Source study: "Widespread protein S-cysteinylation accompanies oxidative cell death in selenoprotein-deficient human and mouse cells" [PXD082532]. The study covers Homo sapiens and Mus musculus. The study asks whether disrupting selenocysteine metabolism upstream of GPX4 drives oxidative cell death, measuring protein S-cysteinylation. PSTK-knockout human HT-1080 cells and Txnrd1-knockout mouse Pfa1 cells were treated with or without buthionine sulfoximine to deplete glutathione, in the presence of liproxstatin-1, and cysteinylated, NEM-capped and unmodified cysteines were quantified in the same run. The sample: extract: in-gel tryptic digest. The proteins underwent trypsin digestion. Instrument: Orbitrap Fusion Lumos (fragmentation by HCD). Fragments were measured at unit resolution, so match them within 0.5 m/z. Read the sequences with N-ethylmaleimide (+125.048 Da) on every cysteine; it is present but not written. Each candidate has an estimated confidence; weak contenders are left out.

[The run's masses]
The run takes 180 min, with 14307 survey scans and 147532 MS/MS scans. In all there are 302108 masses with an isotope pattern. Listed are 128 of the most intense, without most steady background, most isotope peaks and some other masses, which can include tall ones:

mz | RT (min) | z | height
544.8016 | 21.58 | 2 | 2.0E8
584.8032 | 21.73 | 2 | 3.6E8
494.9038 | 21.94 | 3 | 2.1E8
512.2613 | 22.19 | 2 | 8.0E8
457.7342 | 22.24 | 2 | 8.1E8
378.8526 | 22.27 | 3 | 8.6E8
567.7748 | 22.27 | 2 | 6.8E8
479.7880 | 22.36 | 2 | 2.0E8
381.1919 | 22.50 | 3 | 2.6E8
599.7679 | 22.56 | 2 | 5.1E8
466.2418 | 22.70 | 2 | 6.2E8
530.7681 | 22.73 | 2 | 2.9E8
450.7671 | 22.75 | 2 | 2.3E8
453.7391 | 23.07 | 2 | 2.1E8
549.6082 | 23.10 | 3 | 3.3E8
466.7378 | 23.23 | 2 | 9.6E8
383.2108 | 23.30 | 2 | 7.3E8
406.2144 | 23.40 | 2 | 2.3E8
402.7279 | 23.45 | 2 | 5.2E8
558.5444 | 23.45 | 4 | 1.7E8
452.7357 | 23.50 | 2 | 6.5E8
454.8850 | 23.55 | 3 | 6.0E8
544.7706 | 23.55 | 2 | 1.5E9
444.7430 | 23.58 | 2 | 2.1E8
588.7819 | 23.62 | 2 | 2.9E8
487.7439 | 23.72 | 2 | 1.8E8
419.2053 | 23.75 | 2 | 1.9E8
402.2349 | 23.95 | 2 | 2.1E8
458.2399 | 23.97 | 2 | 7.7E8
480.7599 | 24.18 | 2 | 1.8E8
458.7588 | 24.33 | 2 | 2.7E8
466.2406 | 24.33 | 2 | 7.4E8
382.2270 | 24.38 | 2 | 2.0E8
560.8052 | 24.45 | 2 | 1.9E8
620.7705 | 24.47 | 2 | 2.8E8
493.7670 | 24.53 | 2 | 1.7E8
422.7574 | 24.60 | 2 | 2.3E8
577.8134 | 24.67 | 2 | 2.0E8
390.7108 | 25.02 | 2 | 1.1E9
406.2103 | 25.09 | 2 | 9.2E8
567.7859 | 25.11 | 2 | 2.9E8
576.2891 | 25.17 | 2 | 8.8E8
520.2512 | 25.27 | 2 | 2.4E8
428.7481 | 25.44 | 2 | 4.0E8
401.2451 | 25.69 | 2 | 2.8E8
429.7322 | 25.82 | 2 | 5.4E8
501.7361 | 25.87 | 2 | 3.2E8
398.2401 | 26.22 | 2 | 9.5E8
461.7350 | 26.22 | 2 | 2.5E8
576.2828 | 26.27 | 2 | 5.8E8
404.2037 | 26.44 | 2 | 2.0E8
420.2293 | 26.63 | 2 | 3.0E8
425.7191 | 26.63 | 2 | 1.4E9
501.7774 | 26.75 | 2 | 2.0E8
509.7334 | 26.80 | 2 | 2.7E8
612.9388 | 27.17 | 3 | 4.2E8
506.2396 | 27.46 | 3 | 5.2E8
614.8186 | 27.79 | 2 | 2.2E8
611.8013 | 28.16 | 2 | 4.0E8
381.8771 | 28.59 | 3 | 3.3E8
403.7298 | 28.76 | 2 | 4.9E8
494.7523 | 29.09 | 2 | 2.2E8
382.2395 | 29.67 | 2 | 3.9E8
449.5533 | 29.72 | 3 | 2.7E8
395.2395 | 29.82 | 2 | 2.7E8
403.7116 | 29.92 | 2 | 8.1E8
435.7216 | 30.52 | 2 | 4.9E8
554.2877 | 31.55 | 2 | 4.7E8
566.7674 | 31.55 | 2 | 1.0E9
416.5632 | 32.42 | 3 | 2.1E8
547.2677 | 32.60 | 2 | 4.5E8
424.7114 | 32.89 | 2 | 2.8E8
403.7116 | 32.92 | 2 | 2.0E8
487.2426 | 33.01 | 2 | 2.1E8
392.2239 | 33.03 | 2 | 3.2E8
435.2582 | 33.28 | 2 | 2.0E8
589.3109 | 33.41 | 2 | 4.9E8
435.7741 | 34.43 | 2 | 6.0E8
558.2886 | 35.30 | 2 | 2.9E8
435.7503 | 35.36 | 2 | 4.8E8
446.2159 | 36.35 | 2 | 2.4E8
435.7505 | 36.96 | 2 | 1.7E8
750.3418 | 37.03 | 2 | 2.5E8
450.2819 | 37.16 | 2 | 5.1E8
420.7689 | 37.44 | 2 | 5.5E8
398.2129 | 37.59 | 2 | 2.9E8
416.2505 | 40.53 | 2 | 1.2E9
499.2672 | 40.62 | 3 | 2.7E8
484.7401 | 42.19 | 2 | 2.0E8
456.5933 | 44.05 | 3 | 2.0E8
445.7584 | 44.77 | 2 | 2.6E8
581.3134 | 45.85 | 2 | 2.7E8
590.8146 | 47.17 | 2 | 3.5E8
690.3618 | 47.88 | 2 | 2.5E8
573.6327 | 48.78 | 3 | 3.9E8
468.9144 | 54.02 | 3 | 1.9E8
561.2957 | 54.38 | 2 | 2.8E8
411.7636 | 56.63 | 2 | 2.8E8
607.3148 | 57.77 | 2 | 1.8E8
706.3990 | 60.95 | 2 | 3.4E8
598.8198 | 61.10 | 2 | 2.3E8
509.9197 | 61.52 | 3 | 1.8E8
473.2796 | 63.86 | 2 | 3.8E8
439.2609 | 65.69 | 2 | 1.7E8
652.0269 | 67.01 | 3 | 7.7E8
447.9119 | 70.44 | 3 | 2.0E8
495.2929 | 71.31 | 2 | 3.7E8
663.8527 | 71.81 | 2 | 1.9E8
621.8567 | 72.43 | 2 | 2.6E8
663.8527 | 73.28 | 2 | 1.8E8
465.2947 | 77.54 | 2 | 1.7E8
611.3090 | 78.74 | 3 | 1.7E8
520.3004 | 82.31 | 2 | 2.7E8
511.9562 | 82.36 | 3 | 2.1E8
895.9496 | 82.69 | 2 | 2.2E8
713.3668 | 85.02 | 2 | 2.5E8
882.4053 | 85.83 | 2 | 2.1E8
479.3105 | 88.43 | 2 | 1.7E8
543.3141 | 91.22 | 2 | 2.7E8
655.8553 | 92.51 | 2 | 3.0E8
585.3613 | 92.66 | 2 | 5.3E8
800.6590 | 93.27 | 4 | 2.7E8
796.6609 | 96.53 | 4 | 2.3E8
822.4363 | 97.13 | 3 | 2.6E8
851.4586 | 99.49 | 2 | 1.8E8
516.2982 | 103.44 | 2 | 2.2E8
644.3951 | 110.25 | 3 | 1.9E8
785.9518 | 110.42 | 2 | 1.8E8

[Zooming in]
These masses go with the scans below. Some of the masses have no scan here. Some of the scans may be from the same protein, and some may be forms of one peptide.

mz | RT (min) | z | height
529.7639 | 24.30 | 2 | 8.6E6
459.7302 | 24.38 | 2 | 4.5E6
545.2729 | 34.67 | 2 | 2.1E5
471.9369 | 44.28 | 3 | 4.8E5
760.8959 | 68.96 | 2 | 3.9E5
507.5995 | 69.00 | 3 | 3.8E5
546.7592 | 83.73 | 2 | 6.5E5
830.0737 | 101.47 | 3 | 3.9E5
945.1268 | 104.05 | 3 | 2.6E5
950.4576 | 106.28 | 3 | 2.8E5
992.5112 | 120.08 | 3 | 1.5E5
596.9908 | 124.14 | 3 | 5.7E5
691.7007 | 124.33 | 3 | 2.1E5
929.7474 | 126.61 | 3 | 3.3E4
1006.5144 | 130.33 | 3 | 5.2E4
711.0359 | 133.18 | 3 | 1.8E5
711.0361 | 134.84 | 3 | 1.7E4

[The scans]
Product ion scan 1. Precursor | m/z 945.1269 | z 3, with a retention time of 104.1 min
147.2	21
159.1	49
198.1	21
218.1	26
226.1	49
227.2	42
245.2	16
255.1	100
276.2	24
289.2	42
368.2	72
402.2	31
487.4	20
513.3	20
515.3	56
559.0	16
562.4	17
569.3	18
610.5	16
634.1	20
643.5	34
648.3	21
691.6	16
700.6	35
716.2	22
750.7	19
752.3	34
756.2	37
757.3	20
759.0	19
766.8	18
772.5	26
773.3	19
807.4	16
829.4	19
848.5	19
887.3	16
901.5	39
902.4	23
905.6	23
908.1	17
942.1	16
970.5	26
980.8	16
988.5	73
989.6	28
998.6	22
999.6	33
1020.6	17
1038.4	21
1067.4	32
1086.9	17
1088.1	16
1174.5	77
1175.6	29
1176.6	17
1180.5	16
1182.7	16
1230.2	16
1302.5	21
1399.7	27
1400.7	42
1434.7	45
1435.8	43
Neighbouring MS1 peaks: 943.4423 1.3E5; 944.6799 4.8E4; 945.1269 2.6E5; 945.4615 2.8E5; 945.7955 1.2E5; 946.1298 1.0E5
Fragment ions: {"y1": 147.2, "y2": 218.1, "y3": 289.2, "y4": 402.2, "y6": 643.5, "y7": 772.5, "y8": 901.5, "y9": 988.5, "y10": 1174.5, "y12": 1399.7, "y12^2": 700.6, "b2": 255.1, "b3": 368.2, "b7": 905.6, "b8": 1020.6, "b12": 1434.7, "b13^2": 766.8, "y9-H2O": 970.5, "y12-H2O^2": 691.6, "b4 or y5": 515.3, "y19^2 or b18-H2O^2": 1086.9, "b11-NH3 or y11": 1302.5, "imm(W)": 159.1, "y8+i": 902.4, "y9+i": 989.6, "y10+i": 1175.6, "b12+i": 1435.8}
What it could be: {"[Delta:H(2)C(2)]-VELFFKDDANNDPQWSEEQLIAAK": "moderate, 70%"}
Protein: Bifunctional phosphoribosylaminoimidazole carboxylase/phosphoribosylaminoimidazole succinocarboxamide synthetase (PAICS, P22234, Homo sapiens), if the peptide is right

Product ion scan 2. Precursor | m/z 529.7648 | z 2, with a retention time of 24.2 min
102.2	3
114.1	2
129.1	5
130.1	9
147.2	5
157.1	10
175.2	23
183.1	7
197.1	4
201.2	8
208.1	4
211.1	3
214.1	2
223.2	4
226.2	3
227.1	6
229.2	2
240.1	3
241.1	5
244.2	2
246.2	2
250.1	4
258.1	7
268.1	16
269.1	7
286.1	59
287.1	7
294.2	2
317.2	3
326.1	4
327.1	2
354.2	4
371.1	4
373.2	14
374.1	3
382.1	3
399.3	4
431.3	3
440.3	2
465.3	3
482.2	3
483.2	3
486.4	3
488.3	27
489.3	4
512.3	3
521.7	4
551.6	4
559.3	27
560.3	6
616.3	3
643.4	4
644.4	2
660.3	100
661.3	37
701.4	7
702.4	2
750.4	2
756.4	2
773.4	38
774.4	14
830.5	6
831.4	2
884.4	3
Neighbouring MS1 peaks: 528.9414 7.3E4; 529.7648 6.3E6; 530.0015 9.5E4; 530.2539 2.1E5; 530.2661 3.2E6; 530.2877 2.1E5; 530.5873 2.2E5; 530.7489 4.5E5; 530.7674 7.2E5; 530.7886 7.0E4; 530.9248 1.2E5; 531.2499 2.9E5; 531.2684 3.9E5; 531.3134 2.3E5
Fragment ions: {"y1": 175.2, "y2": 246.2, "y3": 317.2, "y4": 431.3, "y5": 488.3, "y6": 559.3, "y7": 660.3, "y8": 773.4, "b2": 286.1, "b3": 399.3, "b9": 884.4, "y1-H2O": 157.1, "y2-NH3": 229.2, "y7-NH3": 643.4, "y8-NH3": 756.4, "b2-H2O": 268.1, "b3-NH3": 382.1, "b4-H2O": 482.2, "a1": 130.1, "a2": 258.1, "y5+i": 489.3, "y6+i": 560.3, "y7-NH3+i": 644.4, "y7+i": 661.3, "y8+i": 774.4}
What it could be: {"[Acetyl]-DQITAGNAAR": "low, 50%"}
Protein: Bifunctional phosphoribosylaminoimidazole carboxylase/phosphoribosylaminoimidazole succinocarboxamide synthetase (PAICS, P22234, Homo sapiens), if the peptide is right

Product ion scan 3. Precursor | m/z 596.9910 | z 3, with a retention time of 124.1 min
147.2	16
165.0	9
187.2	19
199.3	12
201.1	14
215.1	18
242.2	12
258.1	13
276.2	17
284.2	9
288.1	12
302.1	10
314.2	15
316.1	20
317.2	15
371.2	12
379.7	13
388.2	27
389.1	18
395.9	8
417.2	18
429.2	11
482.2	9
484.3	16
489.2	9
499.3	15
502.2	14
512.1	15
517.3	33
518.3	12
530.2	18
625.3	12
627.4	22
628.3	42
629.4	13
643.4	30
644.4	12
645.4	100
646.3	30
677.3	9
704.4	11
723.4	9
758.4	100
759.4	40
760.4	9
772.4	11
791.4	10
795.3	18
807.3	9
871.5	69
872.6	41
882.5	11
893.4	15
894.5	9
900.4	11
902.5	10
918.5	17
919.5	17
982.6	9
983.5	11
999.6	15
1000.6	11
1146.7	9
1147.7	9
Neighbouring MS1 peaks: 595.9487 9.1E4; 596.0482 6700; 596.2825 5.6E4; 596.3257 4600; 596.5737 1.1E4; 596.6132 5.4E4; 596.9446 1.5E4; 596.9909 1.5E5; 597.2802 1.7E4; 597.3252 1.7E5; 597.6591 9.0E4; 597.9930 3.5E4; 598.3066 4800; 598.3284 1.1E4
Fragment ions: {"y1": 147.2, "y3": 317.2, "y4": 388.2, "y5": 517.3, "y6": 645.4, "y7": 758.4, "y7^2": 379.7, "y8": 871.5, "y9": 999.6, "y10": 1146.7, "b2": 215.1, "b3": 302.1, "b4": 530.2, "b5": 643.4, "b7": 918.5, "y2-H2O": 242.2, "y5-H2O": 499.3, "y6-H2O": 627.4, "y9-NH3": 982.6, "b3-H2O": 284.2, "b5-H2O": 625.3, "a2": 187.2, "a4": 502.2, "y6-NH3 or b10-H2O^2": 628.3, "y5+i": 518.3, "b5+i": 644.4, "y6+i": 646.3, "y7+i": 759.4, "y8+i": 872.6, "y9+i": 1000.6}
What it could be: {"ITSCIFQLLQEAGIK": "very high, 99%"}
Protein: Bifunctional phosphoribosylaminoimidazole carboxylase/phosphoribosylaminoimidazole succinocarboxamide synthetase (PAICS, P22234, Homo sapiens)

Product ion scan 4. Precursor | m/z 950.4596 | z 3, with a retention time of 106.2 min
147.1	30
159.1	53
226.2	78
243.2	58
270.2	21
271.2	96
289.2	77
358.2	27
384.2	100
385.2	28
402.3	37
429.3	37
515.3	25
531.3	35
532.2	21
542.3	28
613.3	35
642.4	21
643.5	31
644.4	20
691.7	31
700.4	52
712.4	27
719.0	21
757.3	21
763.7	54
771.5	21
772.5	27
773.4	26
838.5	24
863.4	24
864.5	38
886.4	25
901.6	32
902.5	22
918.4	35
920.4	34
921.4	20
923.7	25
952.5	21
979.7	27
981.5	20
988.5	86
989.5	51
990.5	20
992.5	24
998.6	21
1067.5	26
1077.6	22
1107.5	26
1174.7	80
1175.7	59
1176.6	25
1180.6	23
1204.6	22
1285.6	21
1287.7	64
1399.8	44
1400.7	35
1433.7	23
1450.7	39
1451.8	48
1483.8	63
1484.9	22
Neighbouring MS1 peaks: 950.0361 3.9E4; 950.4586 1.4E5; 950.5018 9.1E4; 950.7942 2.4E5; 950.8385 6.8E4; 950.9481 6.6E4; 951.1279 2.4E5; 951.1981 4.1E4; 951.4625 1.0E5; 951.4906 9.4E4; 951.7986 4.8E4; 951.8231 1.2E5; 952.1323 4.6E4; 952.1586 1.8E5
Fragment ions: no assignments
What it could be: unidentified

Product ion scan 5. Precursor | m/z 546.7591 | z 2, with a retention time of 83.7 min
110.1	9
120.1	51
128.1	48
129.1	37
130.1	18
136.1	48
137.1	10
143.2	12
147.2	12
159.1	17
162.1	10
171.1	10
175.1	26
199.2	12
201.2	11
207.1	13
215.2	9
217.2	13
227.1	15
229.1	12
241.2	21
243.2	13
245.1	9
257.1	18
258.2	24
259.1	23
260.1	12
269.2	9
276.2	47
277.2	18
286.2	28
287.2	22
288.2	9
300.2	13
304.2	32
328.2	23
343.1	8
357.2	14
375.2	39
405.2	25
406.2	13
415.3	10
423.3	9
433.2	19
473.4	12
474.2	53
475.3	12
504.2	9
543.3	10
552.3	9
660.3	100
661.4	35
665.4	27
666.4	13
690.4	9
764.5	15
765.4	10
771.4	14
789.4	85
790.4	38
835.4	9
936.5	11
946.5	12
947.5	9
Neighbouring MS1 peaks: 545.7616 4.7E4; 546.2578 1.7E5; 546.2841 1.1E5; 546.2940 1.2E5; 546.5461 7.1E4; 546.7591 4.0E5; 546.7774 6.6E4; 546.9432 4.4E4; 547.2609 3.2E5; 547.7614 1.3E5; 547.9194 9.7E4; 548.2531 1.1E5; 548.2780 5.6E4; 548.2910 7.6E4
Fragment ions: {"y1": 175.1, "y3": 375.2, "y4": 474.2, "y5": 660.3, "y6": 789.4, "y7": 936.5, "b3": 433.2, "y3-H2O": 357.2, "a2": 276.2, "a3": 405.2, "a5": 690.4, "b2-H2O or y2-H2O": 286.2, "y2 or b2": 304.2, "b6-H2O or y6-H2O": 771.4, "imm(F)": 120.1, "imm(W)": 159.1, "y4+i": 475.3, "y5+i": 661.4, "y6+i": 790.4}
What it could be: {"[Acetyl]-NFEWVAER": "high, 90%"}
Protein: Bifunctional phosphoribosylaminoimidazole carboxylase/phosphoribosylaminoimidazole succinocarboxamide synthetase (PAICS, P22234, Homo sapiens)

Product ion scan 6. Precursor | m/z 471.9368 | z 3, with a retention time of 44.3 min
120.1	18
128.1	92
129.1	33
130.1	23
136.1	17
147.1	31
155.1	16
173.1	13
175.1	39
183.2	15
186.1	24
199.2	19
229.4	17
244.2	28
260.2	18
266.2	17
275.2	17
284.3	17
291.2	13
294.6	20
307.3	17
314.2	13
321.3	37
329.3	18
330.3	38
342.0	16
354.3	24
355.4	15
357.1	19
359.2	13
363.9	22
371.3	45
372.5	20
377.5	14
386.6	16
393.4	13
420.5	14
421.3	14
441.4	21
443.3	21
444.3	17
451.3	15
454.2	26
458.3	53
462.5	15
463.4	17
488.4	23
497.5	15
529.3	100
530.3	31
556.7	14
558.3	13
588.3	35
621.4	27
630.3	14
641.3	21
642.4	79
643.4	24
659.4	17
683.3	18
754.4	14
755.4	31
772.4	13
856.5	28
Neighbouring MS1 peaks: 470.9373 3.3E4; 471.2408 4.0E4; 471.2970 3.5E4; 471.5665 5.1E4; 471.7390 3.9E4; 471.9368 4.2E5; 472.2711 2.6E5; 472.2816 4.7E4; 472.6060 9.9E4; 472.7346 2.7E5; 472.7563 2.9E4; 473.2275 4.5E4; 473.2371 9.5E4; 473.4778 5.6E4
Fragment ions: {"y1": 175.1, "y3": 371.3, "y3^2": 186.1, "y4": 458.3, "y5": 529.3, "y6": 642.4, "y7": 755.4, "y8": 856.5, "y9^2": 497.5, "y11^2": 630.3, "b3": 421.3, "b4": 558.3, "b5": 659.4, "b5^2": 330.3, "b6": 772.4, "b7^2": 443.3, "b2-H2O": 266.2, "b5-H2O": 641.3, "b6-H2O": 754.4, "a1": 128.1, "y5+i": 530.3, "y6+i": 643.4}
What it could be: {"[Acetyl]-IQHHTLLASPVR": "high, 85%"}
Protein: Alpha-2-macroglobulin (A2M, Q7SIH1, Bos taurus), a common contaminant

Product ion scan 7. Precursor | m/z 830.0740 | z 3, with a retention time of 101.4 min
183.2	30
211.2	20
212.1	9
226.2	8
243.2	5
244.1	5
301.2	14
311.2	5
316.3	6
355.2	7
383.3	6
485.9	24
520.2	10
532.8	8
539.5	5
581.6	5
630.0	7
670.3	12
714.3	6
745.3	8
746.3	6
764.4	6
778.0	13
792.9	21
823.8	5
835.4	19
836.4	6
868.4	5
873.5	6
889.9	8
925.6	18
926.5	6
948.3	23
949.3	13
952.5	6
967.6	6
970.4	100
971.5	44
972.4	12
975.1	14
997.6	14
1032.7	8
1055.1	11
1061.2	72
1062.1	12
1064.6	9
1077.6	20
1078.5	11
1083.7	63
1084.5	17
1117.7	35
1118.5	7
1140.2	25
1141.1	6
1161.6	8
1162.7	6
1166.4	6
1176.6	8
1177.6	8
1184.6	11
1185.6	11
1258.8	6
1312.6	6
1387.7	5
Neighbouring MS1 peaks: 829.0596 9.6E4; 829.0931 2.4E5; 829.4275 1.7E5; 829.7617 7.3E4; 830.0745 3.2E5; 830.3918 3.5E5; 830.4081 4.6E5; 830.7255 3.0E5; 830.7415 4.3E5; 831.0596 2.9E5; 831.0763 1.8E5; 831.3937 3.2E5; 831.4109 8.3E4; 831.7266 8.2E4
Fragment ions: {"y3": 301.2, "y6": 745.3, "y7": 873.5, "y8": 970.4, "y8^2": 485.9, "y9": 1083.7, "y10": 1184.6, "y11": 1312.6, "b4": 520.2, "b6": 764.4, "b7": 835.4, "b9": 1077.6, "b9^2": 539.5, "b10": 1176.6, "y8-H2O": 952.5, "b3-H2O": 355.2, "b12-H2O": 1387.7, "y2-H2O or b2-H2O": 226.2, "b7+i": 836.4, "y8+i": 971.5, "b9+i": 1078.5, "y9+i": 1084.5}
What it could be: {"KDEFPFALEVQTLPQTCDGPK": "very high, 99%"}
Protein: Alpha-2-macroglobulin (A2M, Q7SIH1, Bos taurus), a common contaminant

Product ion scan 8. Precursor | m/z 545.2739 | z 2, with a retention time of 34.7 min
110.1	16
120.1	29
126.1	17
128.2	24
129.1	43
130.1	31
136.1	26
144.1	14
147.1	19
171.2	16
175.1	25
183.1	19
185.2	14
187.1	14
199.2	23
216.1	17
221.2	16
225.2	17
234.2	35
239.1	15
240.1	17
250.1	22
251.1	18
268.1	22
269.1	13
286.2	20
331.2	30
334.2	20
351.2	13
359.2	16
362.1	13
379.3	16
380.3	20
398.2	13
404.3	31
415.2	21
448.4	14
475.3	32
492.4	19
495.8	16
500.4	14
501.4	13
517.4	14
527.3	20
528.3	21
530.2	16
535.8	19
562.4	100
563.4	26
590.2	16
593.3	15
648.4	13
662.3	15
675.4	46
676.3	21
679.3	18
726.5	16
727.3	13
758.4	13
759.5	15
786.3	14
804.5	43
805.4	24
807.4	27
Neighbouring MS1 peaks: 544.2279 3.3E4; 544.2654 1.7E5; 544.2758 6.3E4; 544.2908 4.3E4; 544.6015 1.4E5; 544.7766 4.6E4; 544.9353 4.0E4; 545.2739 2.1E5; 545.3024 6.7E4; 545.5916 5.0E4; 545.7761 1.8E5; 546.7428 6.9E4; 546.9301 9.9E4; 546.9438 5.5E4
Fragment ions: {"y1": 147.1, "y2": 234.2, "y4": 404.3, "y5": 475.3, "y6": 562.4, "y7": 675.4, "y8": 804.5, "b2": 286.2, "b3": 415.2, "b4": 528.3, "y1-H2O": 129.1, "b2-H2O": 268.1, "b3-NH3": 398.2, "a1": 144.1, "y6+i": 563.4, "y7+i": 676.3, "y8+i": 805.4}
What it could be: {"[Acetyl]-ENELSAGLSK": "high, 85%"}
Protein: Geminin (GMNN, O75496, Homo sapiens)

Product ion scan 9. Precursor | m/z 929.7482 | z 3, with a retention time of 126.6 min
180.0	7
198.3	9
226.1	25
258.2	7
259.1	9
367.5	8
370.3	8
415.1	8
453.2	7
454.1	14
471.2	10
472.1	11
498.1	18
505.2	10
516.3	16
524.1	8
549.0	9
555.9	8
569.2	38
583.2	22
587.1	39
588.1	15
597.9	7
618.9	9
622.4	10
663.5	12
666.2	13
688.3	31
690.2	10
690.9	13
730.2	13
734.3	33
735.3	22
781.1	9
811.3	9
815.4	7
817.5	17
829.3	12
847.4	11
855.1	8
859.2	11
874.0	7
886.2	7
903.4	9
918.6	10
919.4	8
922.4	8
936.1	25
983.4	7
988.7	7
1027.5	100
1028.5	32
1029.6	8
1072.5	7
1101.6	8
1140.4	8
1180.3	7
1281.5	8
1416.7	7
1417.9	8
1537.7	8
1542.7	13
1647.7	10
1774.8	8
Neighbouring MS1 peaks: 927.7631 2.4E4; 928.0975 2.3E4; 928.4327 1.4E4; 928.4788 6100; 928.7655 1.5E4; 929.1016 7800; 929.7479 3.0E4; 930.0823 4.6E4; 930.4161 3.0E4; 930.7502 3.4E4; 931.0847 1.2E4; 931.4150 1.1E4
Fragment ions: {"y4": 688.3, "y5": 817.5, "y7": 1027.5, "y10": 1416.7, "b3": 415.1, "b5": 587.1, "b6": 734.3, "b7": 847.4, "b8": 918.6, "b13": 1647.7, "b5-H2O": 569.2, "b7-H2O": 829.3, "b13-H2O^2": 815.4, "a2": 258.2, "b5+i": 588.1, "b8+i": 919.4, "y7+i": 1028.5}
What it could be: {"CGETAFIAPQCEM[Oxidation]IPIEWVCR": "very high, 99%"}
Protein: Bifunctional phosphoribosylaminoimidazole carboxylase/phosphoribosylaminoimidazole succinocarboxamide synthetase (PAICS, P22234, Homo sapiens)

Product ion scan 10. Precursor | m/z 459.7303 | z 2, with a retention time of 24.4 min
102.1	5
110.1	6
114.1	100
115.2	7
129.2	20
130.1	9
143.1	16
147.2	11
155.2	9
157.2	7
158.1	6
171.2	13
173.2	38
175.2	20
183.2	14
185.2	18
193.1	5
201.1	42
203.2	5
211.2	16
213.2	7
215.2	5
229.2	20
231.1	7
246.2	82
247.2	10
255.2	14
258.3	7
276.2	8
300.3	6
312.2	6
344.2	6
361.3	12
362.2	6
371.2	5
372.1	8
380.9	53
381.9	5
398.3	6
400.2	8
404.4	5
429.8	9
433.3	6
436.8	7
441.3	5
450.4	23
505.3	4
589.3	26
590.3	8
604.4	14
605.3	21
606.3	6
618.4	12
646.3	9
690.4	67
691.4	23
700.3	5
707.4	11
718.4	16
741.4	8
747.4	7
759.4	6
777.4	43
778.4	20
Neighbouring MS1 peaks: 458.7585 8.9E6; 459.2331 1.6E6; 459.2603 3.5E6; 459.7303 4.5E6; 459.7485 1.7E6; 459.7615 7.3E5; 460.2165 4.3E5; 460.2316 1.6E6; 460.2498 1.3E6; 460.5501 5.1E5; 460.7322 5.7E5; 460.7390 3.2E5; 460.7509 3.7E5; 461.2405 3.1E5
Fragment ions: no assignments
What it could be: unidentified

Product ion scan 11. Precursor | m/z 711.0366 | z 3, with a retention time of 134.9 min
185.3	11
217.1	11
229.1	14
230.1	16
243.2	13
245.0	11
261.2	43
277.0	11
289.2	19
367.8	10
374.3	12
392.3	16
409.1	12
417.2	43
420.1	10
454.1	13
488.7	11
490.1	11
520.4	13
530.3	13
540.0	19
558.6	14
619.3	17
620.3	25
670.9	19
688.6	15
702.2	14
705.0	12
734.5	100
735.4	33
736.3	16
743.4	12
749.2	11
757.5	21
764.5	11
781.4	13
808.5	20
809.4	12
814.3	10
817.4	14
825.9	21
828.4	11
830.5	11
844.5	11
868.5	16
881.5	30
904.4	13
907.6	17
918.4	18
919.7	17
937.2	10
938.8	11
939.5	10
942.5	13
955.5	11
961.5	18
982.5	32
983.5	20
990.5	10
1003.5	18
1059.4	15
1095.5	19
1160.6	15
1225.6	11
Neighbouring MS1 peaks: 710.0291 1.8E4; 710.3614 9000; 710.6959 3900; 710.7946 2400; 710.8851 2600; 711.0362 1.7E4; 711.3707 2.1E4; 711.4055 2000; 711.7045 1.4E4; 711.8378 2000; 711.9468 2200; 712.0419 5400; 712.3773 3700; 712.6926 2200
Fragment ions: {"y6": 734.5, "y6^2": 367.8, "y7": 881.5, "y8": 982.5, "y9": 1095.5, "b2": 289.2, "b3": 417.2, "b6": 808.5, "b7": 907.6, "a2": 261.2, "p-H2O^3": 705.0, "y6+i": 735.4, "y8+i": 983.5}
What it could be: {"[Acetyl]-VFQPFFVELTM[Oxidation]PYSVIR": "high, 90%"}
Protein: Alpha-2-macroglobulin (A2M, Q7SIH1, Bos taurus), a common contaminant

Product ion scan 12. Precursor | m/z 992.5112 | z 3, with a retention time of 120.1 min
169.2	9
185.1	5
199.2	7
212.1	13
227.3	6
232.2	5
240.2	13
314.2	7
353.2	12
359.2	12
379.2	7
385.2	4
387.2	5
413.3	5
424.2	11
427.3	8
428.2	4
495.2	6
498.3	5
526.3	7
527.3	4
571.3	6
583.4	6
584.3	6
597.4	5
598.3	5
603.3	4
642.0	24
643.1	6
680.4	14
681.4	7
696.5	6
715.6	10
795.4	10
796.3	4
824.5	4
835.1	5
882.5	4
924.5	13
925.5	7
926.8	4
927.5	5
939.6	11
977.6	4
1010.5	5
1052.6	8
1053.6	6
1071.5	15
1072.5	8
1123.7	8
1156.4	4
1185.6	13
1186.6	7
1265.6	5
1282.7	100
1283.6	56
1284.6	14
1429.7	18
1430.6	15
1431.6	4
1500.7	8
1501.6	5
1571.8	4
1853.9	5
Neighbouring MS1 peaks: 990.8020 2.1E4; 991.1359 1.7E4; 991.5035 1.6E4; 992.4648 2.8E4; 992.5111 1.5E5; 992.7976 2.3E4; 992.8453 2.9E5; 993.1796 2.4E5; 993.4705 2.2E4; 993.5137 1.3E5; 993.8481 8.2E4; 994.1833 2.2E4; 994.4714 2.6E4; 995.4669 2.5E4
Fragment ions: {"y2": 232.2, "y3": 379.2, "y6": 680.4, "y7": 795.4, "y8": 924.5, "y9": 1071.5, "y10": 1185.6, "y11": 1282.7, "y11^2": 642.0, "y12": 1429.7, "y12^2": 715.6, "y13": 1500.7, "y14": 1571.8, "y15^2": 835.1, "b2": 227.3, "b4": 427.3, "b5": 526.3, "b6": 583.4, "b7": 696.5, "b8": 824.5, "b9": 939.6, "b10": 1052.6, "b11": 1123.7, "y11-NH3": 1265.6, "a2": 199.2, "y6+i": 681.4, "y7+i": 796.3, "y8+i": 925.5, "b10+i": 1053.6, "y9+i": 1072.5, "y10+i": 1186.6, "y11+i": 1283.6, "y12+i": 1430.6, "y13+i": 1501.6}
What it could be: {"ILEAVGLQDIAPSPAAFPNFEDSTLFGR": "very high, 99%"}
Protein: SURP and G-patch domain-containing protein 2 (SUGP2, Q8IX01, Homo sapiens)

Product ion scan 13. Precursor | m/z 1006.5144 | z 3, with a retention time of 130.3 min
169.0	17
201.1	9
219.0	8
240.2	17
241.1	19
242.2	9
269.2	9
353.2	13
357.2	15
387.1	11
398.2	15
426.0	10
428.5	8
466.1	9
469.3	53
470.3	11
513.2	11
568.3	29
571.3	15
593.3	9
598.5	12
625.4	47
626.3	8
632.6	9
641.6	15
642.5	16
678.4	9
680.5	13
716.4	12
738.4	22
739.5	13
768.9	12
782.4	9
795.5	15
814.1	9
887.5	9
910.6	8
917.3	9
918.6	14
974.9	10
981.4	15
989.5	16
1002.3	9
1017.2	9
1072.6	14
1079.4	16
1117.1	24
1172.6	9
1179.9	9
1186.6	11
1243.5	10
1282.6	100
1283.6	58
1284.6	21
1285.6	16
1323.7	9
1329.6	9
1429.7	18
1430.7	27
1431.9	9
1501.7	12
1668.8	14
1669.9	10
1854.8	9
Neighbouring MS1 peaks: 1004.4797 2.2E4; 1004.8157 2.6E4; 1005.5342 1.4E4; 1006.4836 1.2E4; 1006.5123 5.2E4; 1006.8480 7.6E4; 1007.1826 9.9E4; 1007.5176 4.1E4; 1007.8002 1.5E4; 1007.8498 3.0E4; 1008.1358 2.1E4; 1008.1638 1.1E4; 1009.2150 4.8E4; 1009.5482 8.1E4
Relative to scan 12, the neutral mass is about 42.01 Da heavier. The peaks in common include that scan's y6, y7, y11 and y12. Shifted by that mass: scan 12's b2 to 269.2, b4 to 469.3, b5 to 568.3, b6 to 625.4, b7 to 738.4.
Fragment ions: {"y5": 593.3, "y6": 680.5, "y7": 795.5, "y11": 1282.6, "y12": 1429.7, "y15": 1668.8, "b2": 269.2, "b3": 398.2, "b4": 469.3, "b5": 568.3, "b6": 625.4, "b7": 738.4, "b18^2": 917.3, "b4+i": 470.3, "b6+i": 626.3, "b7+i": 739.5, "y11+i": 1283.6, "y15+i": 1669.9}
What it could be: {"[Acetyl]-ILEAVGLQDIAPSPAAFPNFEDSTLFGR": "high, 90%"}
Protein: SURP and G-patch domain-containing protein 2 (SUGP2, Q8IX01, Homo sapiens)

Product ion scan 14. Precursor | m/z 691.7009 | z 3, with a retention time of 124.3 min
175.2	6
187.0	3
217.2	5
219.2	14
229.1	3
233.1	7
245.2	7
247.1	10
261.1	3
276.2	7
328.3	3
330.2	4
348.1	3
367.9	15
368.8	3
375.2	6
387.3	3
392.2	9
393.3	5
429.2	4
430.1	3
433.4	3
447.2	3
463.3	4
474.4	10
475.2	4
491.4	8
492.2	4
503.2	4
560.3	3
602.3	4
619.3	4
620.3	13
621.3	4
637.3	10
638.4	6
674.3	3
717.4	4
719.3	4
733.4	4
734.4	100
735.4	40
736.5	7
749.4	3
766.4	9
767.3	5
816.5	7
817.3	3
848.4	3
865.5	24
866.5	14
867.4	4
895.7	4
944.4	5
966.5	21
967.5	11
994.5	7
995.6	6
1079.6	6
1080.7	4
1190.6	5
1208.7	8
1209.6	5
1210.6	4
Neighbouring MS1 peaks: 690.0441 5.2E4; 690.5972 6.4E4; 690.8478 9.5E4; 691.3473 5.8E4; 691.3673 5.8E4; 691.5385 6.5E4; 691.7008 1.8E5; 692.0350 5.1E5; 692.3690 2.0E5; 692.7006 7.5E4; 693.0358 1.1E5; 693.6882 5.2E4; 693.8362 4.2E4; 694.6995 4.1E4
Fragment ions: {"y1": 175.2, "y3": 387.3, "y4": 474.4, "y5": 637.3, "y6": 734.4, "y6^2": 367.9, "y8": 966.5, "y9": 1079.6, "b2": 247.1, "b3": 375.2, "b6": 766.4, "b8": 994.5, "y5-NH3": 620.3, "y6-NH3": 717.4, "b2-H2O": 229.1, "b5-NH3": 602.3, "b6-NH3": 749.4, "a2": 219.2, "y7 or b7": 865.5, "y4+i": 475.2, "y5-NH3+i": 621.3, "y6+i": 735.4, "b6+i": 767.3, "y8+i": 967.5, "y9+i": 1080.7}
What it could be: {"VFQPFFVELTMPYSVIR": "very high, 99%"}
Protein: Alpha-2-macroglobulin (A2M, Q7SIH1, Bos taurus), a common contaminant

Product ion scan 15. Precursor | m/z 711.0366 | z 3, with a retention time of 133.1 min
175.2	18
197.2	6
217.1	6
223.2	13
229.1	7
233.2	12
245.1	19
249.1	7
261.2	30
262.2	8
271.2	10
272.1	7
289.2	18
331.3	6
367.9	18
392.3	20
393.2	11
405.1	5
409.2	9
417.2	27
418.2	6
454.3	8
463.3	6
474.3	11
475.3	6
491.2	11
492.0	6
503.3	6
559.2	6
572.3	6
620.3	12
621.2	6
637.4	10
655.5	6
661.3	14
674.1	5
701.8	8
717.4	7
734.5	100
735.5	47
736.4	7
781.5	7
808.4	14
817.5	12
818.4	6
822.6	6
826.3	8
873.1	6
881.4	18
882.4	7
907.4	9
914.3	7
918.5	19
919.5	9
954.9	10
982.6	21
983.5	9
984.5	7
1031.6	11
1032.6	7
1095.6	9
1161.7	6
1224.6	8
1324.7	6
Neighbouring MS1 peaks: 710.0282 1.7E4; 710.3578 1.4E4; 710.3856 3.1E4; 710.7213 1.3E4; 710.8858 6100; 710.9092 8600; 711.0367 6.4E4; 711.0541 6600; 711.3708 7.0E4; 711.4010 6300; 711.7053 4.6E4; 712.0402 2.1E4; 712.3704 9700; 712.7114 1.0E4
Same precursor as scan 11, but 2 min earlier. Shared peaks include that scan's b3, b6, b7, y6, y6^2, y7, y8 and y9.
Fragment ions: {"y1": 175.2, "y4": 474.3, "y5": 637.4, "y6": 734.5, "y6^2": 367.9, "y7": 881.4, "y8": 982.6, "y9": 1095.6, "y10": 1224.6, "b2": 289.2, "b3": 417.2, "b5": 661.3, "b6": 808.4, "b7": 907.4, "b14^2": 873.1, "y5-NH3": 620.3, "y6-NH3": 717.4, "a2": 261.2, "b2-H2O or y2-NH3": 271.2, "b3+i": 418.2, "y5-NH3+i": 621.2, "y6+i": 735.5, "y7+i": 882.4, "y8+i": 983.5}
What it could be: {"[Acetyl]-VFQPFFVELTM[Oxidation]PYSVIR": "high, 85%"}
Protein: Alpha-2-macroglobulin (A2M, Q7SIH1, Bos taurus), a common contaminant

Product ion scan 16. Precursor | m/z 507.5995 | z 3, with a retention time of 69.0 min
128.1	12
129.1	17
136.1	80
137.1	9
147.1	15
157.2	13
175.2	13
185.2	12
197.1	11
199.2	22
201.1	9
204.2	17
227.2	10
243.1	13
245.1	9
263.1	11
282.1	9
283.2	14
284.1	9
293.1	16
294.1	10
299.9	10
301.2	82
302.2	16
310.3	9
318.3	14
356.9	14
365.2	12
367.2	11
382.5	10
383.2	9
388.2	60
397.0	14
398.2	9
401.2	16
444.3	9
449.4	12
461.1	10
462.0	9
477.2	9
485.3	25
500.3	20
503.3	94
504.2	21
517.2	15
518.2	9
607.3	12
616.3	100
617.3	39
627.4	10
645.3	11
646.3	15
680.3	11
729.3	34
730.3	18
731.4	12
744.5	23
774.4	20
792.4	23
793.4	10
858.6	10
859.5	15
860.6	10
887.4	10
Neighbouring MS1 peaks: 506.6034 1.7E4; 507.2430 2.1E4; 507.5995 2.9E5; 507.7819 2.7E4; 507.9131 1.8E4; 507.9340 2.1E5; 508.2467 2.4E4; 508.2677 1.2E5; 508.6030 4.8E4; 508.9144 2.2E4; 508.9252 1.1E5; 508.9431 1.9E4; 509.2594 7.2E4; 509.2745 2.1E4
Fragment ions: {"y1": 147.1, "y2": 204.2, "y3": 301.2, "y4": 388.2, "y5": 503.3, "y6": 616.3, "y7": 729.3, "y7^2": 365.2, "b3": 401.2, "b3^2": 201.1, "b4": 500.3, "b6": 792.4, "b6^2": 397.0, "y1-H2O": 129.1, "y3-H2O": 283.2, "b3-H2O": 383.2, "b5-NH3": 646.3, "imm(Y)": 136.1, "y5+i": 504.2, "y6+i": 617.3, "y7+i": 730.3, "b6+i": 793.4}
What it could be: {"[Acetyl]-TKEVYELLDSPGK": "high, 85%"}
Protein: Bifunctional phosphoribosylaminoimidazole carboxylase/phosphoribosylaminoimidazole succinocarboxamide synthetase (PAICS, P22234, Homo sapiens)

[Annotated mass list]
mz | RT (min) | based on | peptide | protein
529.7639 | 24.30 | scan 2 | [Acetyl]-DQITAGNAAR (uncertain) | PAICS, if the peptide is right
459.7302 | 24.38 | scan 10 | unknown | -
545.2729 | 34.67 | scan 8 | [Acetyl]-ENELSAGLSK | GMNN
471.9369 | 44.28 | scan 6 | [Acetyl]-IQHHTLLASPVR | A2M of Bos taurus, a contaminant
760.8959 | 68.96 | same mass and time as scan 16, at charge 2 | [Acetyl]-TKEVYELLDSPGK | PAICS
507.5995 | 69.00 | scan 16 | [Acetyl]-TKEVYELLDSPGK | PAICS
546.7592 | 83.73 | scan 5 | [Acetyl]-NFEWVAER | PAICS
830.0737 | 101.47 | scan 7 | KDEFPFALEVQTLPQTCDGPK | A2M of Bos taurus, a contaminant
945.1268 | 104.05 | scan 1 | [Delta:H(2)C(2)]-VELFFKDDANNDPQWSEEQLIAAK (uncertain) | PAICS, if the peptide is right
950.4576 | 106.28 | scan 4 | unknown | -
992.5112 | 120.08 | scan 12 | ILEAVGLQDIAPSPAAFPNFEDSTLFGR | SUGP2
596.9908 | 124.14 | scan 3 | ITSCIFQLLQEAGIK | PAICS
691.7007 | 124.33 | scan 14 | VFQPFFVELTMPYSVIR | A2M of Bos taurus, a contaminant
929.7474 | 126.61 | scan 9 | CGETAFIAPQCEM[Oxidation]IPIEWVCR | PAICS
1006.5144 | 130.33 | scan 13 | [Acetyl]-ILEAVGLQDIAPSPAAFPNFEDSTLFGR | SUGP2
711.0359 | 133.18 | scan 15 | [Acetyl]-VFQPFFVELTM[Oxidation]PYSVIR | A2M of Bos taurus, a contaminant
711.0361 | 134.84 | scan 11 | [Acetyl]-VFQPFFVELTM[Oxidation]PYSVIR | A2M of Bos taurus, a contaminant

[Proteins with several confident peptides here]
- Scans 3, 5, 9 and 16: 4 peptides of Bifunctional phosphoribosylaminoimidazole carboxylase/phosphoribosylaminoimidazole succinocarboxamide synthetase (PAICS, P22234, Homo sapiens). These scans cover residues 18-30, 60-74, 81-101 and 248-255 of its 425 residues. Scans 1 and 2 may belong here too.
- Scans 6, 7, 11, 14 and 15: 3 peptides of Alpha-2-macroglobulin (A2M, Q7SIH1, Bos taurus), a common contaminant. These scans cover residues 699-710, 790-806 and 1373-1393 of its 1510 residues.